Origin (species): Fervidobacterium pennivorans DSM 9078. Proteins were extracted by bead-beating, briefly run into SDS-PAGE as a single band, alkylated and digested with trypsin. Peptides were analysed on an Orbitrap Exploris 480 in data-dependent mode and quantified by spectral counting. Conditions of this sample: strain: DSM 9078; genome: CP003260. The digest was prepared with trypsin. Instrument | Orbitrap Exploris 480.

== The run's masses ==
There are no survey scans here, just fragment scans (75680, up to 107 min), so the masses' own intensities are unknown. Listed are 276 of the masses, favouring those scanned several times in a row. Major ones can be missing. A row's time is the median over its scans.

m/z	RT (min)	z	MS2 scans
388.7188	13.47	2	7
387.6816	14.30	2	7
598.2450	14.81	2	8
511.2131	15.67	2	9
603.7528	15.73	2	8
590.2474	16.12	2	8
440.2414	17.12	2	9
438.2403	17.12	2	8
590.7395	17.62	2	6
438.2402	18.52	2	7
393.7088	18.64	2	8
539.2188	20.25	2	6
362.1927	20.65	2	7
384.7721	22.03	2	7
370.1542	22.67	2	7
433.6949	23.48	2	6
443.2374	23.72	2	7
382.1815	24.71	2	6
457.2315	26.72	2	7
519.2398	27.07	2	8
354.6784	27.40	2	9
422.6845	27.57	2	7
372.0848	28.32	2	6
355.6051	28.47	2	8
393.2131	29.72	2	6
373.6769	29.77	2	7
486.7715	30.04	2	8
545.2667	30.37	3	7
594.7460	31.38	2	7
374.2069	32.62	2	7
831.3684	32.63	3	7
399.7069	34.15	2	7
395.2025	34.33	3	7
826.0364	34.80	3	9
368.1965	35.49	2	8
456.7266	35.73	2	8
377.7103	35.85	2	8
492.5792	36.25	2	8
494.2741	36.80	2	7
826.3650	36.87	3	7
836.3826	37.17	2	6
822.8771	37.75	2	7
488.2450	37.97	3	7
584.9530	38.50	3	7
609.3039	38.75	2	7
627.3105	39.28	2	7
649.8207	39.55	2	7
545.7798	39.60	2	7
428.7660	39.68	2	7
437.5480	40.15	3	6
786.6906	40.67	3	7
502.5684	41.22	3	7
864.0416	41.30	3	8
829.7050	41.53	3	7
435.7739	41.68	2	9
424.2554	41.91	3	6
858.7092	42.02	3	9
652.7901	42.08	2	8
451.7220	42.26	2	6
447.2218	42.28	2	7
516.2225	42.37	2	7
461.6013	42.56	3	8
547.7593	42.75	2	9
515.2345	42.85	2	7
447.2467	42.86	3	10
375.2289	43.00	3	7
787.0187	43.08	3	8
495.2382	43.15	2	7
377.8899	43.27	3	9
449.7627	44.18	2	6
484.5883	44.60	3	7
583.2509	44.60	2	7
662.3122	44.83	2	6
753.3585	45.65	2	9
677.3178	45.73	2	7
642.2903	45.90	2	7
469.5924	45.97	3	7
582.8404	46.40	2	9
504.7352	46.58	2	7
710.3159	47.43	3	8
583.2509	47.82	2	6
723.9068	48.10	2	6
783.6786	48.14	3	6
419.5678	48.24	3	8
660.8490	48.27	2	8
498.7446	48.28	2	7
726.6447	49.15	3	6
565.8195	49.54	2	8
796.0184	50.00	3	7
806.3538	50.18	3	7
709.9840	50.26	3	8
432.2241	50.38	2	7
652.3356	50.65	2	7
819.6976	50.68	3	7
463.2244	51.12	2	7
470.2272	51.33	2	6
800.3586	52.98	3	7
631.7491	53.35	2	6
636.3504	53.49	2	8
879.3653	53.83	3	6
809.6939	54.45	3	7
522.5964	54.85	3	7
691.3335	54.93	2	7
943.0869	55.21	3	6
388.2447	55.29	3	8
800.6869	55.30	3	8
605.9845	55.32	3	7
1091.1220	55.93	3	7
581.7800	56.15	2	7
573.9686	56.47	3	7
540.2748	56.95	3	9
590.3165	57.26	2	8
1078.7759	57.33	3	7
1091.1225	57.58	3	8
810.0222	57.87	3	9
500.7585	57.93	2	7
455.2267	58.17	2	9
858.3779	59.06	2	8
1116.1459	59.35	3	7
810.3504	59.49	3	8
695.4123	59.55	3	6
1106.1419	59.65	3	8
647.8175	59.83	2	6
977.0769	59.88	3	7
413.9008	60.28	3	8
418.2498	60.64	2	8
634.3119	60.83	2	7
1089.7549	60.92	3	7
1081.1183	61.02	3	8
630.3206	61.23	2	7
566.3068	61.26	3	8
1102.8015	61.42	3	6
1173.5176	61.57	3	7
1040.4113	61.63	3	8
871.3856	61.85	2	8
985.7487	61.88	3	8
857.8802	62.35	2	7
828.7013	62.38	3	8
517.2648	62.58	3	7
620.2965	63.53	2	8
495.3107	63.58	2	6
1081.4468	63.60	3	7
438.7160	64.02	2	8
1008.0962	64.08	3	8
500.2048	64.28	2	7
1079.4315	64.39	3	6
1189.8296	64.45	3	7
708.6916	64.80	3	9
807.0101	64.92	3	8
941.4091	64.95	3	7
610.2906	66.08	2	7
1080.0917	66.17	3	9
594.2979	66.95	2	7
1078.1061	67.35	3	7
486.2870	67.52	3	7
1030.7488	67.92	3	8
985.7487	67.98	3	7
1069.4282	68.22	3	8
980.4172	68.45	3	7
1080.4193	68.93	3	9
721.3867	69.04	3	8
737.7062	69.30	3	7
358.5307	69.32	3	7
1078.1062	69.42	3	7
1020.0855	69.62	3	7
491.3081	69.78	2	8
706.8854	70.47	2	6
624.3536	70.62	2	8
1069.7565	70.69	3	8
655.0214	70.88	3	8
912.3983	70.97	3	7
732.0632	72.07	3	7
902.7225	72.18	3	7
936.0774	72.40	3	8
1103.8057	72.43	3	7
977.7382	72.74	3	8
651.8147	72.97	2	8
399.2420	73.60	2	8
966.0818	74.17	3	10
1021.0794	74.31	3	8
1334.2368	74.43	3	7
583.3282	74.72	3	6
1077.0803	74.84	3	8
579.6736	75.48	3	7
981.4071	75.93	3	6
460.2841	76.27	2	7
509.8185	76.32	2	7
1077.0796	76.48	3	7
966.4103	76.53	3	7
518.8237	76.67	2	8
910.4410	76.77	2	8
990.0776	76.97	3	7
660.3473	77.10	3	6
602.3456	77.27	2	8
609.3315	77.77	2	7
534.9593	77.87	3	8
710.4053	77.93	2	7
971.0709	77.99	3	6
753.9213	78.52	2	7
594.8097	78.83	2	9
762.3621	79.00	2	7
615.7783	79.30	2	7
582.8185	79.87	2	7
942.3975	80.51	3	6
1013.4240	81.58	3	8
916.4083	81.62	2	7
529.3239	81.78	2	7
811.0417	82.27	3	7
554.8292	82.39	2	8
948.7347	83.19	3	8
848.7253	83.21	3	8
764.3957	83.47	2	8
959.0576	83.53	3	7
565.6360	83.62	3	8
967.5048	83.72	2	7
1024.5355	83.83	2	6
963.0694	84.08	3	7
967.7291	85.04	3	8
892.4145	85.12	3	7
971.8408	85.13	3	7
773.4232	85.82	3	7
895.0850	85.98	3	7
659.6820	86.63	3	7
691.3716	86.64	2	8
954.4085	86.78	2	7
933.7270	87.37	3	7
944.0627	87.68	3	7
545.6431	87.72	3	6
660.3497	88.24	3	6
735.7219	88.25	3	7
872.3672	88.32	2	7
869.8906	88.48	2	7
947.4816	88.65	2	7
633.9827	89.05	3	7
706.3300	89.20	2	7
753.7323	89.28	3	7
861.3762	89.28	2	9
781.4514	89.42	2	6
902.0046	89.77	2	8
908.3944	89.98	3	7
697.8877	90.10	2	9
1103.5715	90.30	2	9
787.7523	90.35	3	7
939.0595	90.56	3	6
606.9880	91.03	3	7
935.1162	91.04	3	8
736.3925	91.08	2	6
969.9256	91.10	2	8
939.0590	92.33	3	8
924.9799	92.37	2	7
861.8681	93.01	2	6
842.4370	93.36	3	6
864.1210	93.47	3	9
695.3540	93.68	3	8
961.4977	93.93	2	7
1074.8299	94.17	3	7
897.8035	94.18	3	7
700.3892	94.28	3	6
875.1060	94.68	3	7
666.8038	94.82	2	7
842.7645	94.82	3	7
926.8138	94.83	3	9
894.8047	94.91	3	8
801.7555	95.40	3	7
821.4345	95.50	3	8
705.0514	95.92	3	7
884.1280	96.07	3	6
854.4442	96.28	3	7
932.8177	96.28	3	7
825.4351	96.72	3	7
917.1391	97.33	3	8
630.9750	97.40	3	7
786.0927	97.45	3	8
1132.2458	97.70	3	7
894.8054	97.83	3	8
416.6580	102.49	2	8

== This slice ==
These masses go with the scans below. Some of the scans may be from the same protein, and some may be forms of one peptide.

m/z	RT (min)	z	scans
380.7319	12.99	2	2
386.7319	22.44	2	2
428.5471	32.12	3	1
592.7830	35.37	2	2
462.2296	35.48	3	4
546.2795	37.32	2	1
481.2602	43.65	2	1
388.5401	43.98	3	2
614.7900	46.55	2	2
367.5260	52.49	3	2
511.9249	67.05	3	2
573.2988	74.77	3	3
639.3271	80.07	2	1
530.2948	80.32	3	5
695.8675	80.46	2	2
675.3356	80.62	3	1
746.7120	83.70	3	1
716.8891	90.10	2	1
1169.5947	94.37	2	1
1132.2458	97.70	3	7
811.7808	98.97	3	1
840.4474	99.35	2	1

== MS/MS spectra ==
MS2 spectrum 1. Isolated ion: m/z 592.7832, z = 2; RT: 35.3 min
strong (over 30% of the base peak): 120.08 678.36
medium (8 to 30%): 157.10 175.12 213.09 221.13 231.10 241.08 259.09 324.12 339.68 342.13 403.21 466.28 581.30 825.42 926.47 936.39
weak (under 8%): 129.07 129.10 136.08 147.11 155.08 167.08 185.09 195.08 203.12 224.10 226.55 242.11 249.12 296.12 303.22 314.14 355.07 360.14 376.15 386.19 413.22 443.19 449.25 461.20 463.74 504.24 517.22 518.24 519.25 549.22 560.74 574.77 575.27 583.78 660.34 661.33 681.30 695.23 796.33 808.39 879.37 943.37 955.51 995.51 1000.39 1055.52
Sequence: EETFPDYKR
Estimated confidence: very high
What each peak is: 120.08 is immonium F; 136.08 is immonium Y; 175.12 is y1+; 185.09 is internal PD-CO; 213.09 is internal PD; 221.13 is internal TF-CO; 231.10 is a2+; 241.08 is b2-H2O+; 249.12 is internal TF; 259.09 is b2+; 303.22 is y2+; 339.68 is y5++; 342.13 is b3-H2O+; 360.14 is b3+; 376.15 is internal PDY; 413.22 is y6++; 449.25 is y3-NH3+; 461.20 is internal TFPD; 463.74 is y7++; 466.28 is y3+; 504.24 is internal PDYK; 519.25 is y8-H2O++; 581.30 is y4+; 583.78 is parent-H2O++; 660.34 is y5-H2O+; 661.33 is y5-NH3+; 678.36 is y5+; 825.42 is y6+; 926.47 is y7+; 1055.52 is y8+

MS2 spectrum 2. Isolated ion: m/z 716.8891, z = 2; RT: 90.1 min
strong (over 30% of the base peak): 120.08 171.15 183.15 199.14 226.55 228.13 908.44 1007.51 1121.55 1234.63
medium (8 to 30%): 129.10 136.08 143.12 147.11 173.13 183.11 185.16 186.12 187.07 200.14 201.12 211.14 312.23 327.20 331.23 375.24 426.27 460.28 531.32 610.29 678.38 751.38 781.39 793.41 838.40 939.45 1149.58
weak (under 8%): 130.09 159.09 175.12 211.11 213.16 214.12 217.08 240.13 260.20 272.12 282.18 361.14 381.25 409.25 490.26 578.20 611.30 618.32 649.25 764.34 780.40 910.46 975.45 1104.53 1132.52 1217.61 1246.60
Sequence: VVLNVDDFAEALK
Estimated confidence: very high
What each peak is: 120.08 is immonium F; 129.10 is y1-H2O+; 130.09 is y1-NH3+; 147.11 is y1+; 171.15 is a2+; 185.16 is internal VL-CO; 186.12 is internal NV-CO; 199.14 is b2+; 213.16 is internal VL; 214.12 is internal NV; 228.13 is internal LN; 260.20 is y2+; 272.12 is internal AEA; 312.23 is b3+; 327.20 is internal VLN; 331.23 is y3+; 409.25 is b4-NH3+; 426.27 is b4+; 460.28 is y4+; 531.32 is y5+; 678.38 is y6+; 793.41 is y7+; 908.44 is y8+; 1007.51 is y9+; 1104.53 is y10-NH3+; 1121.55 is y10+; 1217.61 is y11-NH3+; 1234.63 is y11+

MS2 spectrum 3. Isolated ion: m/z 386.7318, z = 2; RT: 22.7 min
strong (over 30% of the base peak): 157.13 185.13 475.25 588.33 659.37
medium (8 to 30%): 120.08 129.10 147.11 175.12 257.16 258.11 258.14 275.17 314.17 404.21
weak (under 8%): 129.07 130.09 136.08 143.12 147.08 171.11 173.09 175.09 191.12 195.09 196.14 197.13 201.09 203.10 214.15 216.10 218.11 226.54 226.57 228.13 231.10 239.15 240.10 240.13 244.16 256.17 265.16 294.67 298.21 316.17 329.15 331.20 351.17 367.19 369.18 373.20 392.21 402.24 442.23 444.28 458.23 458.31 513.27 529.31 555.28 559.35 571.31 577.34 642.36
Sequence: LALAEQK
Estimated confidence: very high
What each peak is: 129.10 is y1-H2O+; 130.09 is y1-NH3+; 147.11 is y1+; 157.13 is a2+; 173.09 is internal AE-CO; 185.13 is b2+; 201.09 is internal AE; 240.10 is internal EQ-H2O; 256.17 is internal ALA; 257.16 is y2-H2O+; 258.11 is internal EQ; 258.14 is y2-NH3+; 275.17 is y2+; 294.67 is y5++; 298.21 is b3+; 314.17 is internal LAE; 329.15 is internal AEQ; 404.21 is y3+; 442.23 is internal LAEQ; 458.23 is y4-NH3+; 475.25 is y4+; 571.31 is y5-NH3+; 588.33 is y5+; 659.37 is y6+

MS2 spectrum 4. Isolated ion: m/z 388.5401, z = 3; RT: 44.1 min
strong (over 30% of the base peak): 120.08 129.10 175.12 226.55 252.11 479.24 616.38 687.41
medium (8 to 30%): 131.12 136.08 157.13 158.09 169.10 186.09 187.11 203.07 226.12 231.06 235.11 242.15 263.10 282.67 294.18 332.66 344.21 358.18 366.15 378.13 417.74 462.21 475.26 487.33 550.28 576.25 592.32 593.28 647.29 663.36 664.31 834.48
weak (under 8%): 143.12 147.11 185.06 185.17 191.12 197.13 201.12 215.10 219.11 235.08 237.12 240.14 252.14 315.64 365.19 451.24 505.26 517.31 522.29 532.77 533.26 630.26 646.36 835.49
Sequence: VDDFAEALKR
Estimated confidence: very high
What each peak is: 120.08 is immonium F; 158.09 is y1-NH3+; 175.12 is y1+; 187.11 is a2+; 215.10 is b2+; 344.21 is y6++; 378.13 is internal DDF; 417.74 is y7++; 475.26 is y8++; 487.33 is y4+; 532.77 is y9++; 616.38 is y5+; 687.41 is y6+; 834.48 is y7+

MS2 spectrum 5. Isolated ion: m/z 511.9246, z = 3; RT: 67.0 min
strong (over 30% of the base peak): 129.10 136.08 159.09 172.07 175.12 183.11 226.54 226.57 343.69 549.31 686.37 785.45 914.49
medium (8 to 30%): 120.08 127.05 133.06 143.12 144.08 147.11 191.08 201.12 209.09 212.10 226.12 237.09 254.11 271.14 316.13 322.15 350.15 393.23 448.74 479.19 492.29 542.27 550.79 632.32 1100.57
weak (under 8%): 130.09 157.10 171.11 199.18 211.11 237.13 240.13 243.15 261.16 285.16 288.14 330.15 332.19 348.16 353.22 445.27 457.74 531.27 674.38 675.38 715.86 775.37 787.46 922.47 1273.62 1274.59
Sequence: NGVYWEVHGGFLR
Estimated confidence: very high
What each peak is: 120.08 is immonium F; 129.10 is internal GV-CO; 136.08 is immonium Y; 144.08 is a2+; 157.10 is internal GV; 159.09 is immonium W; 172.07 is b2+; 175.12 is y1+; 237.13 is internal VH; 243.15 is a3+; 254.11 is b3-NH3+; 271.14 is b3+; 288.14 is internal WE-CO; 316.13 is internal WE; 322.15 is internal YW-CO; 343.69 is y6++; 350.15 is internal YW; 393.23 is y7++; 448.74 is y8-H2O++; 457.74 is y8++; 479.19 is internal YWE; 492.29 is y4+; 542.27 is y9-NH3++; 549.31 is y5+; 550.79 is y9++; 632.32 is y10++; 686.37 is y6+; 785.45 is y7+; 914.49 is y8+; 1100.57 is y9+

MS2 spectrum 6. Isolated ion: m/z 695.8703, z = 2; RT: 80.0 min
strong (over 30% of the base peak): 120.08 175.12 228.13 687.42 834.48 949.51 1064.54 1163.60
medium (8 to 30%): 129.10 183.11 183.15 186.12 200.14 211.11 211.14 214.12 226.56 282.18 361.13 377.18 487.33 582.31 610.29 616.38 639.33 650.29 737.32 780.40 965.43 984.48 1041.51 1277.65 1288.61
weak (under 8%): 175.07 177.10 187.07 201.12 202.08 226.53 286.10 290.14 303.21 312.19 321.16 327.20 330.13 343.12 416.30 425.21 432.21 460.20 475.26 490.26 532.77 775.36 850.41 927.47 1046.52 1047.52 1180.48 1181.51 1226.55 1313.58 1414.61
Against scan 4, this peptide measures about 227.13 Da heavier. Shared peaks include that scan's y1+, y4+, y5+, y6+, y7+, y8++ and y9++.
Sequence: LNVDDFAEALKR
Estimated confidence: very high
What each peak is: 120.08 is immonium F; 175.12 is y1+; 186.12 is internal NV-CO; 200.14 is a2+; 211.11 is b2-NH3+; 214.12 is internal NV; 228.13 is b2+; 303.21 is y2+; 327.20 is b3+; 330.13 is internal VDD; 416.30 is y3+; 425.21 is b4-NH3+; 475.26 is y8++; 487.33 is y4+; 532.77 is y9++; 582.31 is y10++; 616.38 is y5+; 639.33 is y11++; 687.42 is y6+; 775.36 is b7+; 834.48 is y7+; 949.51 is y8+; 1046.52 is y9-H2O+; 1047.52 is y9-NH3+; 1064.54 is y9+; 1163.60 is y10+; 1277.65 is y11+

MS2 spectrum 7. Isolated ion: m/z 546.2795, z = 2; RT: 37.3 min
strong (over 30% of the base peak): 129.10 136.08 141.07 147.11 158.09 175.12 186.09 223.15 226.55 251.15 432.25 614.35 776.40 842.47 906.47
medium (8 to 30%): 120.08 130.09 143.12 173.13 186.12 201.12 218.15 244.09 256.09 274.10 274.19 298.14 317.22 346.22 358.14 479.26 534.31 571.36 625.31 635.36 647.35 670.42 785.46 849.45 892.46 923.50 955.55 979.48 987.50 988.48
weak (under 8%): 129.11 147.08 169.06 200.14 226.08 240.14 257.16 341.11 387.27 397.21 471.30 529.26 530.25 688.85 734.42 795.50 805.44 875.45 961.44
Sequence: NAGDVTM[Oxidation]IVR
Estimated confidence: very high
What each peak is: 129.11 is immonium R; 158.09 is a2+; 169.06 is b2-NH3+; 175.12 is y1+; 186.09 is b2+; 226.08 is b3-NH3+; 244.09 is internal AGD; 257.16 is y2-NH3+; 274.19 is y2+; 341.11 is b4-NH3+; 358.14 is b4+; 387.27 is y3+; 534.31 is y4+; 571.36 is y5-CH4SO+; 635.36 is y5+; 670.42 is y6-CH4SO+; 734.42 is y6+; 785.46 is y7-CH4SO+; 842.47 is y8-CH4SO+; 849.45 is y7+; 906.47 is y8+

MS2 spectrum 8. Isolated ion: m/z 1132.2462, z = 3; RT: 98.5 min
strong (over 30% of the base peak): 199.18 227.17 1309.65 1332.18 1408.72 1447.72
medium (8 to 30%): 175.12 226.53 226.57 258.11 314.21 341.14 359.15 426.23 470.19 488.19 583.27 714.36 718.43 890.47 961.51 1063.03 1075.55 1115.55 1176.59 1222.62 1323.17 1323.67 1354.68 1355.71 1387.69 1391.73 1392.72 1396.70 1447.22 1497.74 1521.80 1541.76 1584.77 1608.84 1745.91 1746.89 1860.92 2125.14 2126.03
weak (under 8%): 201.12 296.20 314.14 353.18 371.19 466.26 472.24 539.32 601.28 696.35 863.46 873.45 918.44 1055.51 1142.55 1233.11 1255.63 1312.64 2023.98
Sequence: LLSSTTEPTINITYDHSIVSFNAGDVTMIVR
Estimated confidence: very high
What each peak is: 175.12 is y1+; 199.18 is a2+; 201.12 is internal LS; 227.17 is b2+; 296.20 is b3-H2O+; 314.21 is b3+; 426.23 is internal PTIN; 696.35 is y13-NH3++; 714.36 is b7-H2O+; 718.43 is y6+; 873.45 is y16++; 890.47 is y8+; 961.51 is y9+; 1063.03 is y19++; 1075.55 is y10+; 1176.59 is y21++; 1222.62 is y11+; 1233.11 is y22++; 1309.65 is y12+; 1323.17 is y24-H2O++; 1323.67 is y24-NH3++; 1332.18 is y24++; 1387.69 is y25-H2O++; 1396.70 is y25++; 1408.72 is y13+; 1447.22 is y26++; 1447.72 is y26++ 13C; 1497.74 is y27++; 1521.80 is y14+; 1584.77 is y29++; 1608.84 is y15+; 1745.91 is y16+; 1860.92 is y17+; 2023.98 is y18+

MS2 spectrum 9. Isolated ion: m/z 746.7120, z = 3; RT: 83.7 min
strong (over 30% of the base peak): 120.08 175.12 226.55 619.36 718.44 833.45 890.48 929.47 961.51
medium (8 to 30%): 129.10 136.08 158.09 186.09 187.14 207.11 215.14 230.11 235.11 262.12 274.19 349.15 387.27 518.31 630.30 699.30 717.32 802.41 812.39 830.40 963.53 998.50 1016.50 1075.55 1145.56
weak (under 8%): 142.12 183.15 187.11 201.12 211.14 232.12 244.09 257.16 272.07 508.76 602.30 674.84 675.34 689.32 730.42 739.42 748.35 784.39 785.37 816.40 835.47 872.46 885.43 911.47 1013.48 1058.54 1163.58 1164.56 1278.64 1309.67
Relative to scan 8, this peptide measures about 1156.60 Da lighter. Shared peaks include scan 8's y1+, y6+, y8+, y9+, y10+ and y12+.
Sequence: ITYDHSIVSFNAGDVTMIVR
Estimated confidence: very high
What each peak is: 120.08 is immonium F; 136.08 is immonium Y; 158.09 is y1-NH3+; 175.12 is y1+; 186.09 is internal NA; 187.11 is internal VS; 187.14 is a2+; 201.12 is internal SI; 215.14 is b2+; 244.09 is internal AGD; 257.16 is y2-NH3+; 262.12 is internal FN; 274.19 is y2+; 387.27 is y3+; 508.76 is b9++; 518.31 is y4+; 619.36 is y5+; 630.30 is b5+; 674.84 is b12++; 675.34 is y18+++; 689.32 is a6+; 699.30 is b6-H2O+; 717.32 is b6+; 718.44 is y6+; 802.41 is a7+; 812.39 is b7-H2O+; 830.40 is b7+; 833.45 is y7+; 872.46 is y8-H2O+; 890.48 is y8+; 911.47 is b8-H2O+; 929.47 is b8+; 961.51 is y9+; 998.50 is b9-H2O+; 1016.50 is b9+; 1058.54 is y10-NH3+; 1075.55 is y10+; 1145.56 is b10-H2O+; 1163.58 is b10+; 1309.67 is y12+

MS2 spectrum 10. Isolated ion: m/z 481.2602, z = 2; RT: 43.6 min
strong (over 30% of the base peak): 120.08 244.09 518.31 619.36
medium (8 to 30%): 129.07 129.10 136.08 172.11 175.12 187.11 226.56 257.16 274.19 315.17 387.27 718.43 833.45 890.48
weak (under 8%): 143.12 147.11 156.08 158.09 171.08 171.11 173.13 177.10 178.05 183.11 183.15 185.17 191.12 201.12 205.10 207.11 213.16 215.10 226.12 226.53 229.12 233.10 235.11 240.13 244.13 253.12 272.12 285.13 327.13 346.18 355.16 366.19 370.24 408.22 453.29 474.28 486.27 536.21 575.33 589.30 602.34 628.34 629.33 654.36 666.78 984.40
Against scan 9, this peptide measures about 1276.61 Da lighter. The peaks in common include scan 9's y1+, y2+, y3+, y4+, y5+, y6+, y7+ and y8+.
Sequence: AGDVTMIVR
Estimated confidence: very high
What each peak is: 129.07 is b2+; 158.09 is y1-NH3+; 173.13 is internal VT-CO; 175.12 is y1+; 183.11 is internal VT-H2O; 185.17 is internal IV-CO; 187.11 is internal DV-CO; 201.12 is internal VT; 205.10 is internal TM-CO; 213.16 is internal IV; 215.10 is internal DV; 233.10 is internal TM; 244.09 is b3+; 257.16 is y2-NH3+; 272.12 is internal GDV; 274.19 is y2+; 346.18 is internal TMI; 370.24 is y3-NH3+; 387.27 is y3+; 408.22 is y7-H2O++; 518.31 is y4+; 602.34 is y5-NH3+; 619.36 is y5+; 718.43 is y6+; 833.45 is y7+; 890.48 is y8+

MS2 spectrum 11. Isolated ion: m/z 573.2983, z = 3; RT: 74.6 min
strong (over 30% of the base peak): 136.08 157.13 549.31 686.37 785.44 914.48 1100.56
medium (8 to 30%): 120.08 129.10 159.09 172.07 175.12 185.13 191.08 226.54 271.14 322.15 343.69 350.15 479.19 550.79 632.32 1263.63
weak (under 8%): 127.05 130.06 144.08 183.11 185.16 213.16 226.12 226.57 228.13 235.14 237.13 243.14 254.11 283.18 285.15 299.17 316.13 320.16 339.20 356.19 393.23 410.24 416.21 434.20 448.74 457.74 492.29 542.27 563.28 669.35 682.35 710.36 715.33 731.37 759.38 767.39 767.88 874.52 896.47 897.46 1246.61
Against scan 5, this peptide measures about 184.12 Da heavier. Shared peaks include scan 5's y6++, y7+, y7++, y8+, y8++, y9+, y9++ and y10++. Moved by the same mass: that scan's b2+ to 356.19 (b4+ here).
Sequence: ALNGVYWEVHGGFLR
Estimated confidence: very high
What each peak is: 120.08 is immonium F; 136.08 is immonium Y; 144.08 is internal NG-CO; 157.13 is a2+; 159.09 is immonium W; 172.07 is internal NG; 175.12 is y1+; 185.13 is b2+; 228.13 is internal LN; 237.13 is internal VH; 271.14 is internal NGV; 285.15 is internal LNG; 299.17 is b3+; 316.13 is internal WE; 320.16 is internal GVY; 322.15 is internal YW-CO; 343.69 is y6++; 350.15 is internal YW; 356.19 is b4+; 393.23 is y7++; 434.20 is internal NGVY; 448.74 is y8-H2O++; 457.74 is y8++; 479.19 is internal YWE; 492.29 is y4+; 542.27 is y9-NH3++; 549.31 is y5+; 550.79 is y9++; 632.32 is y10++; 669.35 is y6-NH3+; 686.37 is y6+; 710.36 is y12++; 767.39 is y13++; 767.88 is y13++ 13C; 785.44 is y7+; 896.47 is y8-H2O+; 897.46 is y8-NH3+; 914.48 is y8+; 1100.56 is y9+; 1263.63 is y10+

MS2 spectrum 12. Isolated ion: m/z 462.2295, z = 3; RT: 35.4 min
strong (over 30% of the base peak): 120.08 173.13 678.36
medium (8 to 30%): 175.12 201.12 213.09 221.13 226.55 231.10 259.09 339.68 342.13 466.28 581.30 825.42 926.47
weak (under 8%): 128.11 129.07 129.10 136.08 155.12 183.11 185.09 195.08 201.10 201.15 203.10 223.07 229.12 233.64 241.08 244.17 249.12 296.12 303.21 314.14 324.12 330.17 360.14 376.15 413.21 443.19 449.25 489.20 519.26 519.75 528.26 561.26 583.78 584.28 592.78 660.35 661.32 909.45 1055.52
Compared with scan 1, the neutral mass is about 200.11 Da heavier. The peaks in common include that scan's y3+, y4+, y5+, y5++, y6+, y6++, y7+ and y8+.
Sequence: TVEETFPDYKR
Estimated confidence: very high
What each peak is: 120.08 is immonium F; 136.08 is immonium Y; 173.13 is a2+; 175.12 is y1+; 183.11 is b2-H2O+; 185.09 is internal PD-CO; 201.12 is b2+; 203.10 is internal ET-CO; 213.09 is internal PD; 221.13 is internal TF-CO; 229.12 is internal VE; 231.10 is internal ET; 233.64 is y3++; 241.08 is internal EE-H2O; 249.12 is internal TF; 259.09 is internal EE; 303.21 is y2+; 330.17 is b3+; 339.68 is y5++; 342.13 is internal EET-H2O; 360.14 is internal EET; 376.15 is internal PDY; 413.21 is y6++; 449.25 is y3-NH3+; 466.28 is y3+; 519.26 is y8-H2O++; 519.75 is y8-NH3++; 528.26 is y8++; 581.30 is y4+; 583.78 is y9-H2O++; 584.28 is y9-H2O++ 13C; 592.78 is y9++; 660.35 is y5-H2O+; 661.32 is y5-NH3+; 678.36 is y5+; 825.42 is y6+; 909.45 is y7-NH3+; 926.47 is y7+; 1055.52 is y8+

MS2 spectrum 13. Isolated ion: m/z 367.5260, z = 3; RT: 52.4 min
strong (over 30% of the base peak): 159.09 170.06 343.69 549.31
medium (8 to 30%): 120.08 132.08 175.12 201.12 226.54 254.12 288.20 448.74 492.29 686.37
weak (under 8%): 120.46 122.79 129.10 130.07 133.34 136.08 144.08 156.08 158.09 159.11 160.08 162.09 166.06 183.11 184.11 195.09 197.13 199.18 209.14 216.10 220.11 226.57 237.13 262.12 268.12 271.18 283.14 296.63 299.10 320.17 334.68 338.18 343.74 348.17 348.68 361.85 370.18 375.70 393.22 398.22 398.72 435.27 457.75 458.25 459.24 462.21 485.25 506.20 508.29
Compared with scan 5, this peptide measures about 433.20 Da lighter. Shared peaks include scan 5's y1+, y4+, y5+, y6+, y6++, y7++ and y8++.
Sequence: WEVHGGFLR
Estimated confidence: very high
What each peak is: 120.08 is immonium F; 158.09 is y1-NH3+; 159.09 is immonium W; 175.12 is y1+; 195.09 is internal HG; 209.14 is internal VH-CO; 237.13 is internal VH; 262.12 is internal GGF; 271.18 is y2-NH3+; 288.20 is y2+; 343.69 is y6++; 361.85 is parent-NH3+++; 393.22 is y7++; 435.27 is y3+; 448.74 is y8-H2O++; 457.75 is y8++; 458.25 is y8++ 13C; 492.29 is y4+; 549.31 is y5+; 686.37 is y6+

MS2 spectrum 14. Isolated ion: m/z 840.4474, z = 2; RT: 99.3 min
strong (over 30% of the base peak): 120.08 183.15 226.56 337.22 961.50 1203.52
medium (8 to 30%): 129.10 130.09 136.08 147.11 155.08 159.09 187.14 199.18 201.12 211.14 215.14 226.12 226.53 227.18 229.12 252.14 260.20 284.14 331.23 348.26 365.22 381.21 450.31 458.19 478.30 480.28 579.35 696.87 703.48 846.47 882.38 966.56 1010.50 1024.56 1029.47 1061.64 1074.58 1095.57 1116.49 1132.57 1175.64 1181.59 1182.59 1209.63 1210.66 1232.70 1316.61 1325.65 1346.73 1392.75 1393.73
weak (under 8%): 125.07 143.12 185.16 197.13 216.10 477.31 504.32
Sequence: LDIENEFDFIIALK
Estimated confidence: high
What each peak is: 120.08 is immonium F; 129.10 is y1-H2O+; 130.09 is y1-NH3+; 147.11 is y1+; 201.12 is a2+; 229.12 is b2+; 260.20 is y2+; 331.23 is y3+; 966.56 is y8+

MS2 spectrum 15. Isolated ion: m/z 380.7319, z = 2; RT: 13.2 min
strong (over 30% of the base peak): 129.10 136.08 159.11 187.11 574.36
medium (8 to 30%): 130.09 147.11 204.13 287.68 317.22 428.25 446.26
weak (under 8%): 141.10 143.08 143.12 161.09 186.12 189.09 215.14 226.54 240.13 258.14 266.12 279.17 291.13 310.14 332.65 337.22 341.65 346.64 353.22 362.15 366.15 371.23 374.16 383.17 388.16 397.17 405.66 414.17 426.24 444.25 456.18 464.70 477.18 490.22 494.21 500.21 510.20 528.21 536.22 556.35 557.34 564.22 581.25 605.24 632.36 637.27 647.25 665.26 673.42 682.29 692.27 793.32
Sequence: SVKELGK
Estimated confidence: very high
What each peak is: 129.10 is y1-H2O+; 130.09 is y1-NH3+; 147.11 is y1+; 159.11 is a2+; 186.12 is y2-H2O+; 187.11 is b2+; 204.13 is y2+; 240.13 is internal KE-H2O; 258.14 is internal KE; 279.17 is b5++; 287.68 is y5++; 317.22 is y3+; 337.22 is y6++; 371.23 is internal KEL; 426.24 is b4-H2O+; 428.25 is y4-H2O+; 444.25 is b4+; 446.26 is y4+; 556.35 is y5-H2O+; 557.34 is b5+; 574.36 is y5+; 673.42 is y6+

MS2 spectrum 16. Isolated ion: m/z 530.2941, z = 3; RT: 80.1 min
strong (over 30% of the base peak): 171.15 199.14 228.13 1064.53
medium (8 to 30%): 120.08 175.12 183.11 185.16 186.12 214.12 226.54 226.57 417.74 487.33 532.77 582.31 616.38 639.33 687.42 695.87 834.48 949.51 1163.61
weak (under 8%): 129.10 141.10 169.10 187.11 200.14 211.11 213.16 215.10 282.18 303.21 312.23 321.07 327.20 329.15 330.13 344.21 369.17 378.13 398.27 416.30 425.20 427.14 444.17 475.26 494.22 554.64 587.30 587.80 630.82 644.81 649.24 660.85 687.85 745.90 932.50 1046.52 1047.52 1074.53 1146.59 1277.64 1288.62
Against scan 2, this peptide measures about 156.10 Da heavier. Recurring here: scan 2's b2+ and b3+. Moved by the same mass: scan 2's y1+ to 303.21 (y2+ here), y2+ to 416.30 (y3+ here), y3+ to 487.33 (y4+ here), y4+ to 616.38 (y5+ here), y5+ to 687.42 (y6+ here).
Sequence: VVLNVDDFAEALKR
Estimated confidence: very high
What each peak is: 120.08 is immonium F; 171.15 is a2+; 175.12 is y1+; 185.16 is internal VL-CO; 186.12 is internal NV-CO; 187.11 is internal VD-CO; 199.14 is b2+; 200.14 is y3-NH3++; 213.16 is internal VL; 214.12 is internal NV; 215.10 is internal VD; 228.13 is internal LN; 303.21 is y2+; 312.23 is b3+; 327.20 is internal VLN; 330.13 is internal VDD; 344.21 is y6++; 378.13 is internal DDF; 416.30 is y3+; 417.74 is y7++; 444.17 is internal NVDD; 475.26 is y8++; 487.33 is y4+; 532.77 is y9++; 582.31 is y10++; 616.38 is y5+; 630.82 is y11-NH3++; 639.33 is y11++; 687.42 is y6+; 695.87 is y12++; 834.48 is y7+; 949.51 is y8+; 1046.52 is y9-H2O+; 1047.52 is y9-NH3+; 1064.53 is y9+; 1163.61 is y10+; 1277.64 is y11+

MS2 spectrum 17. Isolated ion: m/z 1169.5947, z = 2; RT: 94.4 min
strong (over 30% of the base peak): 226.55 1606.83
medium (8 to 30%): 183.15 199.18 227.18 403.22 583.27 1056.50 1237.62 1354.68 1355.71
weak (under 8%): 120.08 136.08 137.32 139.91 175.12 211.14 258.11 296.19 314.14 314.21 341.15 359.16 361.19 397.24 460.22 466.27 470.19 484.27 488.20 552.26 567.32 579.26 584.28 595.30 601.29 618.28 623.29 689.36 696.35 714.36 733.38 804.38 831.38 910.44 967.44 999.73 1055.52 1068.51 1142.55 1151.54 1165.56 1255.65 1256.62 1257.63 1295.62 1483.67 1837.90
Compared with scan 8, this peptide measures about 1056.54 Da lighter. The peaks in common include scan 8's b2+ and b3+. Shifted by that mass, divided by the ion's charge: that scan's y16+ to 689.36 (y6+ here), y17+ to 804.38 (y7+ here), y18+ to 967.44 (y8+ here), y29++ to 1056.50 (y19++ here).
Sequence: LLSSTTEPTINITYDHSIVSF
Estimated confidence: high
What each peak is: 120.08 is immonium F; 136.08 is immonium Y; 199.18 is a2+; 227.18 is b2+; 296.19 is b3-H2O+; 314.21 is b3+; 484.27 is b5-H2O+; 689.36 is y6+; 696.35 is y12-NH3++; 714.36 is b7-H2O+; 804.38 is y7+; 910.44 is y16-NH3++; 967.44 is y8+; 1056.50 is y19++; 1068.51 is y9+; 1295.62 is y11+; 1606.83 is y14+

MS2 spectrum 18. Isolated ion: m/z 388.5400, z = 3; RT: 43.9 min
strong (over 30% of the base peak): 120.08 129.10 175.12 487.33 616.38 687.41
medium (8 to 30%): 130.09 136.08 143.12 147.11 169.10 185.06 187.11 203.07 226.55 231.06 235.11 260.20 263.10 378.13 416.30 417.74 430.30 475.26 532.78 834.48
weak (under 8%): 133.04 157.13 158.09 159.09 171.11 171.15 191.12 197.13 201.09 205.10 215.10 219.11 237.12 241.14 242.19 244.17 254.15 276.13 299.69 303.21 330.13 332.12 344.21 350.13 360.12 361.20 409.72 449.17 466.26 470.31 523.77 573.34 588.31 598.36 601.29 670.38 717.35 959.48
The same precursor as scan 4 and at about the same time. Recurring here: that scan's y4+, y5+, y6+, y6++, y7+, y7++, y8++ and y9++.
Sequence: VDDFAEALKR
Estimated confidence: very high
What each peak is: 120.08 is immonium F; 158.09 is y1-NH3+; 175.12 is y1+; 187.11 is a2+; 191.12 is internal FA-CO; 201.09 is internal AE; 203.07 is internal DD-CO; 215.10 is b2+; 219.11 is internal FA; 231.06 is internal DD; 235.11 is internal DF-CO; 242.19 is internal LK; 244.17 is y4++; 263.10 is internal DF; 299.69 is y5-H2O++; 303.21 is y2+; 330.13 is b3+; 344.21 is y6++; 378.13 is internal DDF; 416.30 is y3+; 417.74 is y7++; 449.17 is internal DDFA; 466.26 is y8-H2O++; 470.31 is y4-NH3+; 475.26 is y8++; 487.33 is y4+; 523.77 is y9-H2O++; 532.78 is y9++; 598.36 is y5-H2O+; 616.38 is y5+; 670.38 is y6-NH3+; 687.41 is y6+; 834.48 is y7+

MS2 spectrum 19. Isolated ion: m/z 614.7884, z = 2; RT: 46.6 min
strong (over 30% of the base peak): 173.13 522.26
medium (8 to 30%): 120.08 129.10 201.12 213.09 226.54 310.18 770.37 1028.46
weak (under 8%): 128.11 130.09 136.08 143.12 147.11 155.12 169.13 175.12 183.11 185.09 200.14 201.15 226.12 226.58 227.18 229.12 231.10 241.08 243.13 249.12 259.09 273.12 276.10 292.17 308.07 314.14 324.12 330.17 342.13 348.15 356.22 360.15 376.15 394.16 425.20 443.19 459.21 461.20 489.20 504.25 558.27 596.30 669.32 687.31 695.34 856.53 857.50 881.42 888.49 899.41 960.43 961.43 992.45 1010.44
Against scan 12, this peptide measures about 156.10 Da lighter. Shared peaks include scan 12's b2+ and b3+. Moved by the same mass: that scan's y2+ to 147.11 (y1+ here), y3+ to 310.18 (y2+ here), y4+ to 425.20 (y3+ here), y5+ to 522.26 (y4+ here), y6+ to 669.32 (y5+ here).
Sequence: TVEETFPDYK
Estimated confidence: very high
What each peak is: 120.08 is immonium F; 129.10 is y1-H2O+; 130.09 is y1-NH3+; 136.08 is immonium Y; 147.11 is y1+; 173.13 is a2+; 183.11 is b2-H2O+; 185.09 is internal PD-CO; 201.12 is b2+; 213.09 is internal PD; 229.12 is internal VE; 231.10 is internal ET; 241.08 is internal EE-H2O; 249.12 is internal TF; 259.09 is internal EE; 292.17 is y2-H2O+; 310.18 is y2+; 330.17 is b3+; 376.15 is internal PDY; 425.20 is y3+; 459.21 is b4+; 461.20 is internal TFPD; 504.25 is y4-H2O+; 522.26 is y4+; 669.32 is y5+; 770.37 is y6+; 899.41 is y7+; 1010.44 is y8-H2O+; 1028.46 is y8+

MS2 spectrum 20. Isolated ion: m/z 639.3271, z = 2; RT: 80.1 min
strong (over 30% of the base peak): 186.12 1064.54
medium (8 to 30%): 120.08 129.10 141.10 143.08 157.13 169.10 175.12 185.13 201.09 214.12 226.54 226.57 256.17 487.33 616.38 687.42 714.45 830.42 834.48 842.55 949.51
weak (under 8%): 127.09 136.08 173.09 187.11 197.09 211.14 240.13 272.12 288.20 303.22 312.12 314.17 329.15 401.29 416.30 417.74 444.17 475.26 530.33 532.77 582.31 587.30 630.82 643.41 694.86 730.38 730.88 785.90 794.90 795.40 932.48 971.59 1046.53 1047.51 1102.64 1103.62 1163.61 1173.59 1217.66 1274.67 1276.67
Against scan 6, this peptide measures about 113.09 Da lighter. The peaks in common include scan 6's y6+, y7+, y8+, y8++, y9+, y9++, y10+ and y10++. Shifted by that mass: that scan's b3+ to 214.12 (b2+ here).
Sequence: NVDDFAEALKR
Estimated confidence: very high
What each peak is: 120.08 is immonium F; 157.13 is internal AL-CO; 173.09 is internal AE-CO; 175.12 is y1+; 185.13 is internal AL; 186.12 is a2+; 197.09 is b2-NH3+; 201.09 is internal AE; 214.12 is b2+; 272.12 is internal AEA; 303.22 is y2+; 312.12 is b3-NH3+; 314.17 is internal EAL; 329.15 is b3+; 416.30 is y3+; 417.74 is y7++; 444.17 is b4+; 475.26 is y8++; 487.33 is y4+; 532.77 is y9++; 582.31 is y10++; 616.38 is y5+; 630.82 is parent-NH3++; 687.42 is y6+; 834.48 is y7+; 932.48 is y8-NH3+; 949.51 is y8+; 1046.53 is y9-H2O+; 1047.51 is y9-NH3+; 1064.54 is y9+; 1163.61 is y10+

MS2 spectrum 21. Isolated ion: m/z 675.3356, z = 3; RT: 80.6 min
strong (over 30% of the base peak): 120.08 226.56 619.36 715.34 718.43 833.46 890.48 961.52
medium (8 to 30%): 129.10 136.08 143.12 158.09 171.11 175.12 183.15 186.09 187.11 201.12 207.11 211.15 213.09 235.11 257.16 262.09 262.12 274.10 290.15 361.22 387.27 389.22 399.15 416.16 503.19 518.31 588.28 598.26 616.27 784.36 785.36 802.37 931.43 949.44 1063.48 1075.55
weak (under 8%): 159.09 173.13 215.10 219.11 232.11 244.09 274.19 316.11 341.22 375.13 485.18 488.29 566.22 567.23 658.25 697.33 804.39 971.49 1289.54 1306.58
Compared with scan 9, this peptide measures about 214.13 Da lighter. Shared peaks include scan 9's y3+, y4+, y5+, y6+, y7+, y8+, y9+ and y10+. Moved by the same mass: scan 9's b5+ to 416.16 (b3+ here), b6+ to 503.19 (b4+ here), b7+ to 616.27 (b5+ here), b8+ to 715.34 (b6+ here), b9+ to 802.37 (b7+ here).
Sequence: YDHSIVSFNAGDVTMIVR
Estimated confidence: very high
What each peak is: 120.08 is immonium F; 136.08 is immonium Y; 158.09 is y1-NH3+; 173.13 is internal SI-CO; 175.12 is y1+; 186.09 is internal NA; 187.11 is internal VS; 201.12 is internal SI; 207.11 is internal SF-CO; 215.10 is internal DV; 235.11 is internal SF; 244.09 is internal AGD; 257.16 is y2-NH3+; 262.12 is internal FN; 274.19 is y2+; 387.27 is y3+; 416.16 is b3+; 485.18 is b4-H2O+; 503.19 is b4+; 518.31 is y4+; 588.28 is a5+; 598.26 is b5-H2O+; 616.27 is b5+; 619.36 is y5+; 697.33 is b6-H2O+; 715.34 is b6+; 718.43 is y6+; 784.36 is b7-H2O+; 802.37 is b7+; 833.46 is y7+; 890.48 is y8+; 931.43 is b8-H2O+; 949.44 is b8+; 961.52 is y9+; 1063.48 is b9+; 1075.55 is y10+; 1289.54 is b12-NH3+; 1306.58 is b12+

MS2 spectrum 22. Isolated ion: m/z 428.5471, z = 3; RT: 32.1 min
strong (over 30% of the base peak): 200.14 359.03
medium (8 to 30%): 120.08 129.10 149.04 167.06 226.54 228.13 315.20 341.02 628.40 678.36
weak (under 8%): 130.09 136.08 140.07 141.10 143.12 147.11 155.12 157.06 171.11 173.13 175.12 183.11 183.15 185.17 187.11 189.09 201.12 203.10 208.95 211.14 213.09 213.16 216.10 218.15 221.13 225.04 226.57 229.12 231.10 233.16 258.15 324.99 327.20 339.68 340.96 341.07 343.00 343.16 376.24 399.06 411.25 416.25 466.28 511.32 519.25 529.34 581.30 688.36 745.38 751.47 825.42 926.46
Against scan 1, this peptide measures about 99.07 Da heavier. Recurring here: scan 1's y1+, y3+, y4+, y5+, y5++, y6+ and y7+.
Sequence: VEETFPDYKR
Estimated confidence: high
What each peak is: 120.08 is immonium F; 136.08 is immonium Y; 175.12 is y1+; 201.12 is a2+; 229.12 is b2+; 339.68 is y5++; 466.28 is y3+; 519.25 is y8-H2O++; 581.30 is y4+; 678.36 is y5+; 825.42 is y6+; 926.46 is y7+

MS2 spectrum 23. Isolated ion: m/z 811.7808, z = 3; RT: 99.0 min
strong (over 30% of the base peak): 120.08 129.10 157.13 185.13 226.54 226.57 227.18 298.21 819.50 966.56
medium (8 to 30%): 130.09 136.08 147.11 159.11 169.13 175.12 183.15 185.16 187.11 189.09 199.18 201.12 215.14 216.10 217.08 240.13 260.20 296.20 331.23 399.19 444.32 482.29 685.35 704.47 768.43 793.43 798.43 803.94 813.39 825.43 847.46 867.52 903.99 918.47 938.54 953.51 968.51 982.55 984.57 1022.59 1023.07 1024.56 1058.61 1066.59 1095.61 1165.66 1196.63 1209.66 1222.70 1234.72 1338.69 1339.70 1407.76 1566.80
Compared with scan 14, this peptide measures about 753.44 Da heavier. Recurring here: that scan's y1+, y2+, y3+ and y8+. Shifted by that mass: that scan's b2+ to 982.55 (b9+ here).
Sequence: LALAEQKLDIENEFDFIIALK
Estimated confidence: very high
What each peak is: 120.08 is immonium F; 129.10 is y1-H2O+; 130.09 is y1-NH3+; 147.11 is y1+; 157.13 is a2+; 185.13 is b2+; 199.18 is internal II-CO; 227.18 is internal II; 260.20 is y2+; 298.21 is b3+; 331.23 is y3+; 444.32 is y4+; 704.47 is y6+; 819.50 is y7+; 867.52 is b8+; 966.56 is y8+; 968.51 is y16++; 982.55 is b9+; 1095.61 is y9+; 1209.66 is y10+; 1338.69 is y11+; 1339.70 is y11+ 13C; 1566.80 is y13+

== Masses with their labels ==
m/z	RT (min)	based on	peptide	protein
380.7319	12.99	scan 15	SVKELGK	Beta sliding clamp (H9UDS4)
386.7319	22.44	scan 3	LALAEQK	Beta sliding clamp (H9UDS4)
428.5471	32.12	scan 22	VEETFPDYKR	Beta sliding clamp (H9UDS4)
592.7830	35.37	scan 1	EETFPDYKR	Beta sliding clamp (H9UDS4)
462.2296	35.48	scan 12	TVEETFPDYKR	Beta sliding clamp (H9UDS4)
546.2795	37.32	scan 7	NAGDVTM[Oxidation]IVR	Beta sliding clamp (H9UDS4)
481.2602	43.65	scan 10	AGDVTMIVR	Beta sliding clamp (H9UDS4)
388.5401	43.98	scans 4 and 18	VDDFAEALKR	Beta sliding clamp (H9UDS4)
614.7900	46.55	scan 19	TVEETFPDYK	Beta sliding clamp (H9UDS4)
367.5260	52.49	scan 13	WEVHGGFLR	Beta sliding clamp (H9UDS4)
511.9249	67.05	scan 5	NGVYWEVHGGFLR	Beta sliding clamp (H9UDS4)
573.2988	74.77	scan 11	ALNGVYWEVHGGFLR	Beta sliding clamp (H9UDS4)
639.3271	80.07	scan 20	NVDDFAEALKR	Beta sliding clamp (H9UDS4)
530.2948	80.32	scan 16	VVLNVDDFAEALKR	Beta sliding clamp (H9UDS4)
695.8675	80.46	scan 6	LNVDDFAEALKR	Beta sliding clamp (H9UDS4)
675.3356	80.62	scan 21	YDHSIVSFNAGDVTMIVR	Beta sliding clamp (H9UDS4)
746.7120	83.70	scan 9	ITYDHSIVSFNAGDVTMIVR	Beta sliding clamp (H9UDS4)
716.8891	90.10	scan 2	VVLNVDDFAEALK	Beta sliding clamp (H9UDS4)
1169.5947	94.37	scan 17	LLSSTTEPTINITYDHSIVSF	Beta sliding clamp (H9UDS4)
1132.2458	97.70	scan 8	LLSSTTEPTINITYDHSIVSFNAGDVTMIVR	Beta sliding clamp (H9UDS4)
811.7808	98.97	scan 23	LALAEQKLDIENEFDFIIALK	Beta sliding clamp (H9UDS4)
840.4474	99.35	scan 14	LDIENEFDFIIALK	Beta sliding clamp (H9UDS4)

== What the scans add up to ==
- Scans 1, 2, 3, 4, 5, 6, 7, 8, 9, 10, 11, 12, 13, 14, 15, 16, 17, 18, 19, 20, 21, 22 and 23: 22 peptides of Beta sliding clamp (Ferpe_1608, H9UDS4). These scans cover residues 155-169, 178-247 and 257-270 of its 367 residues.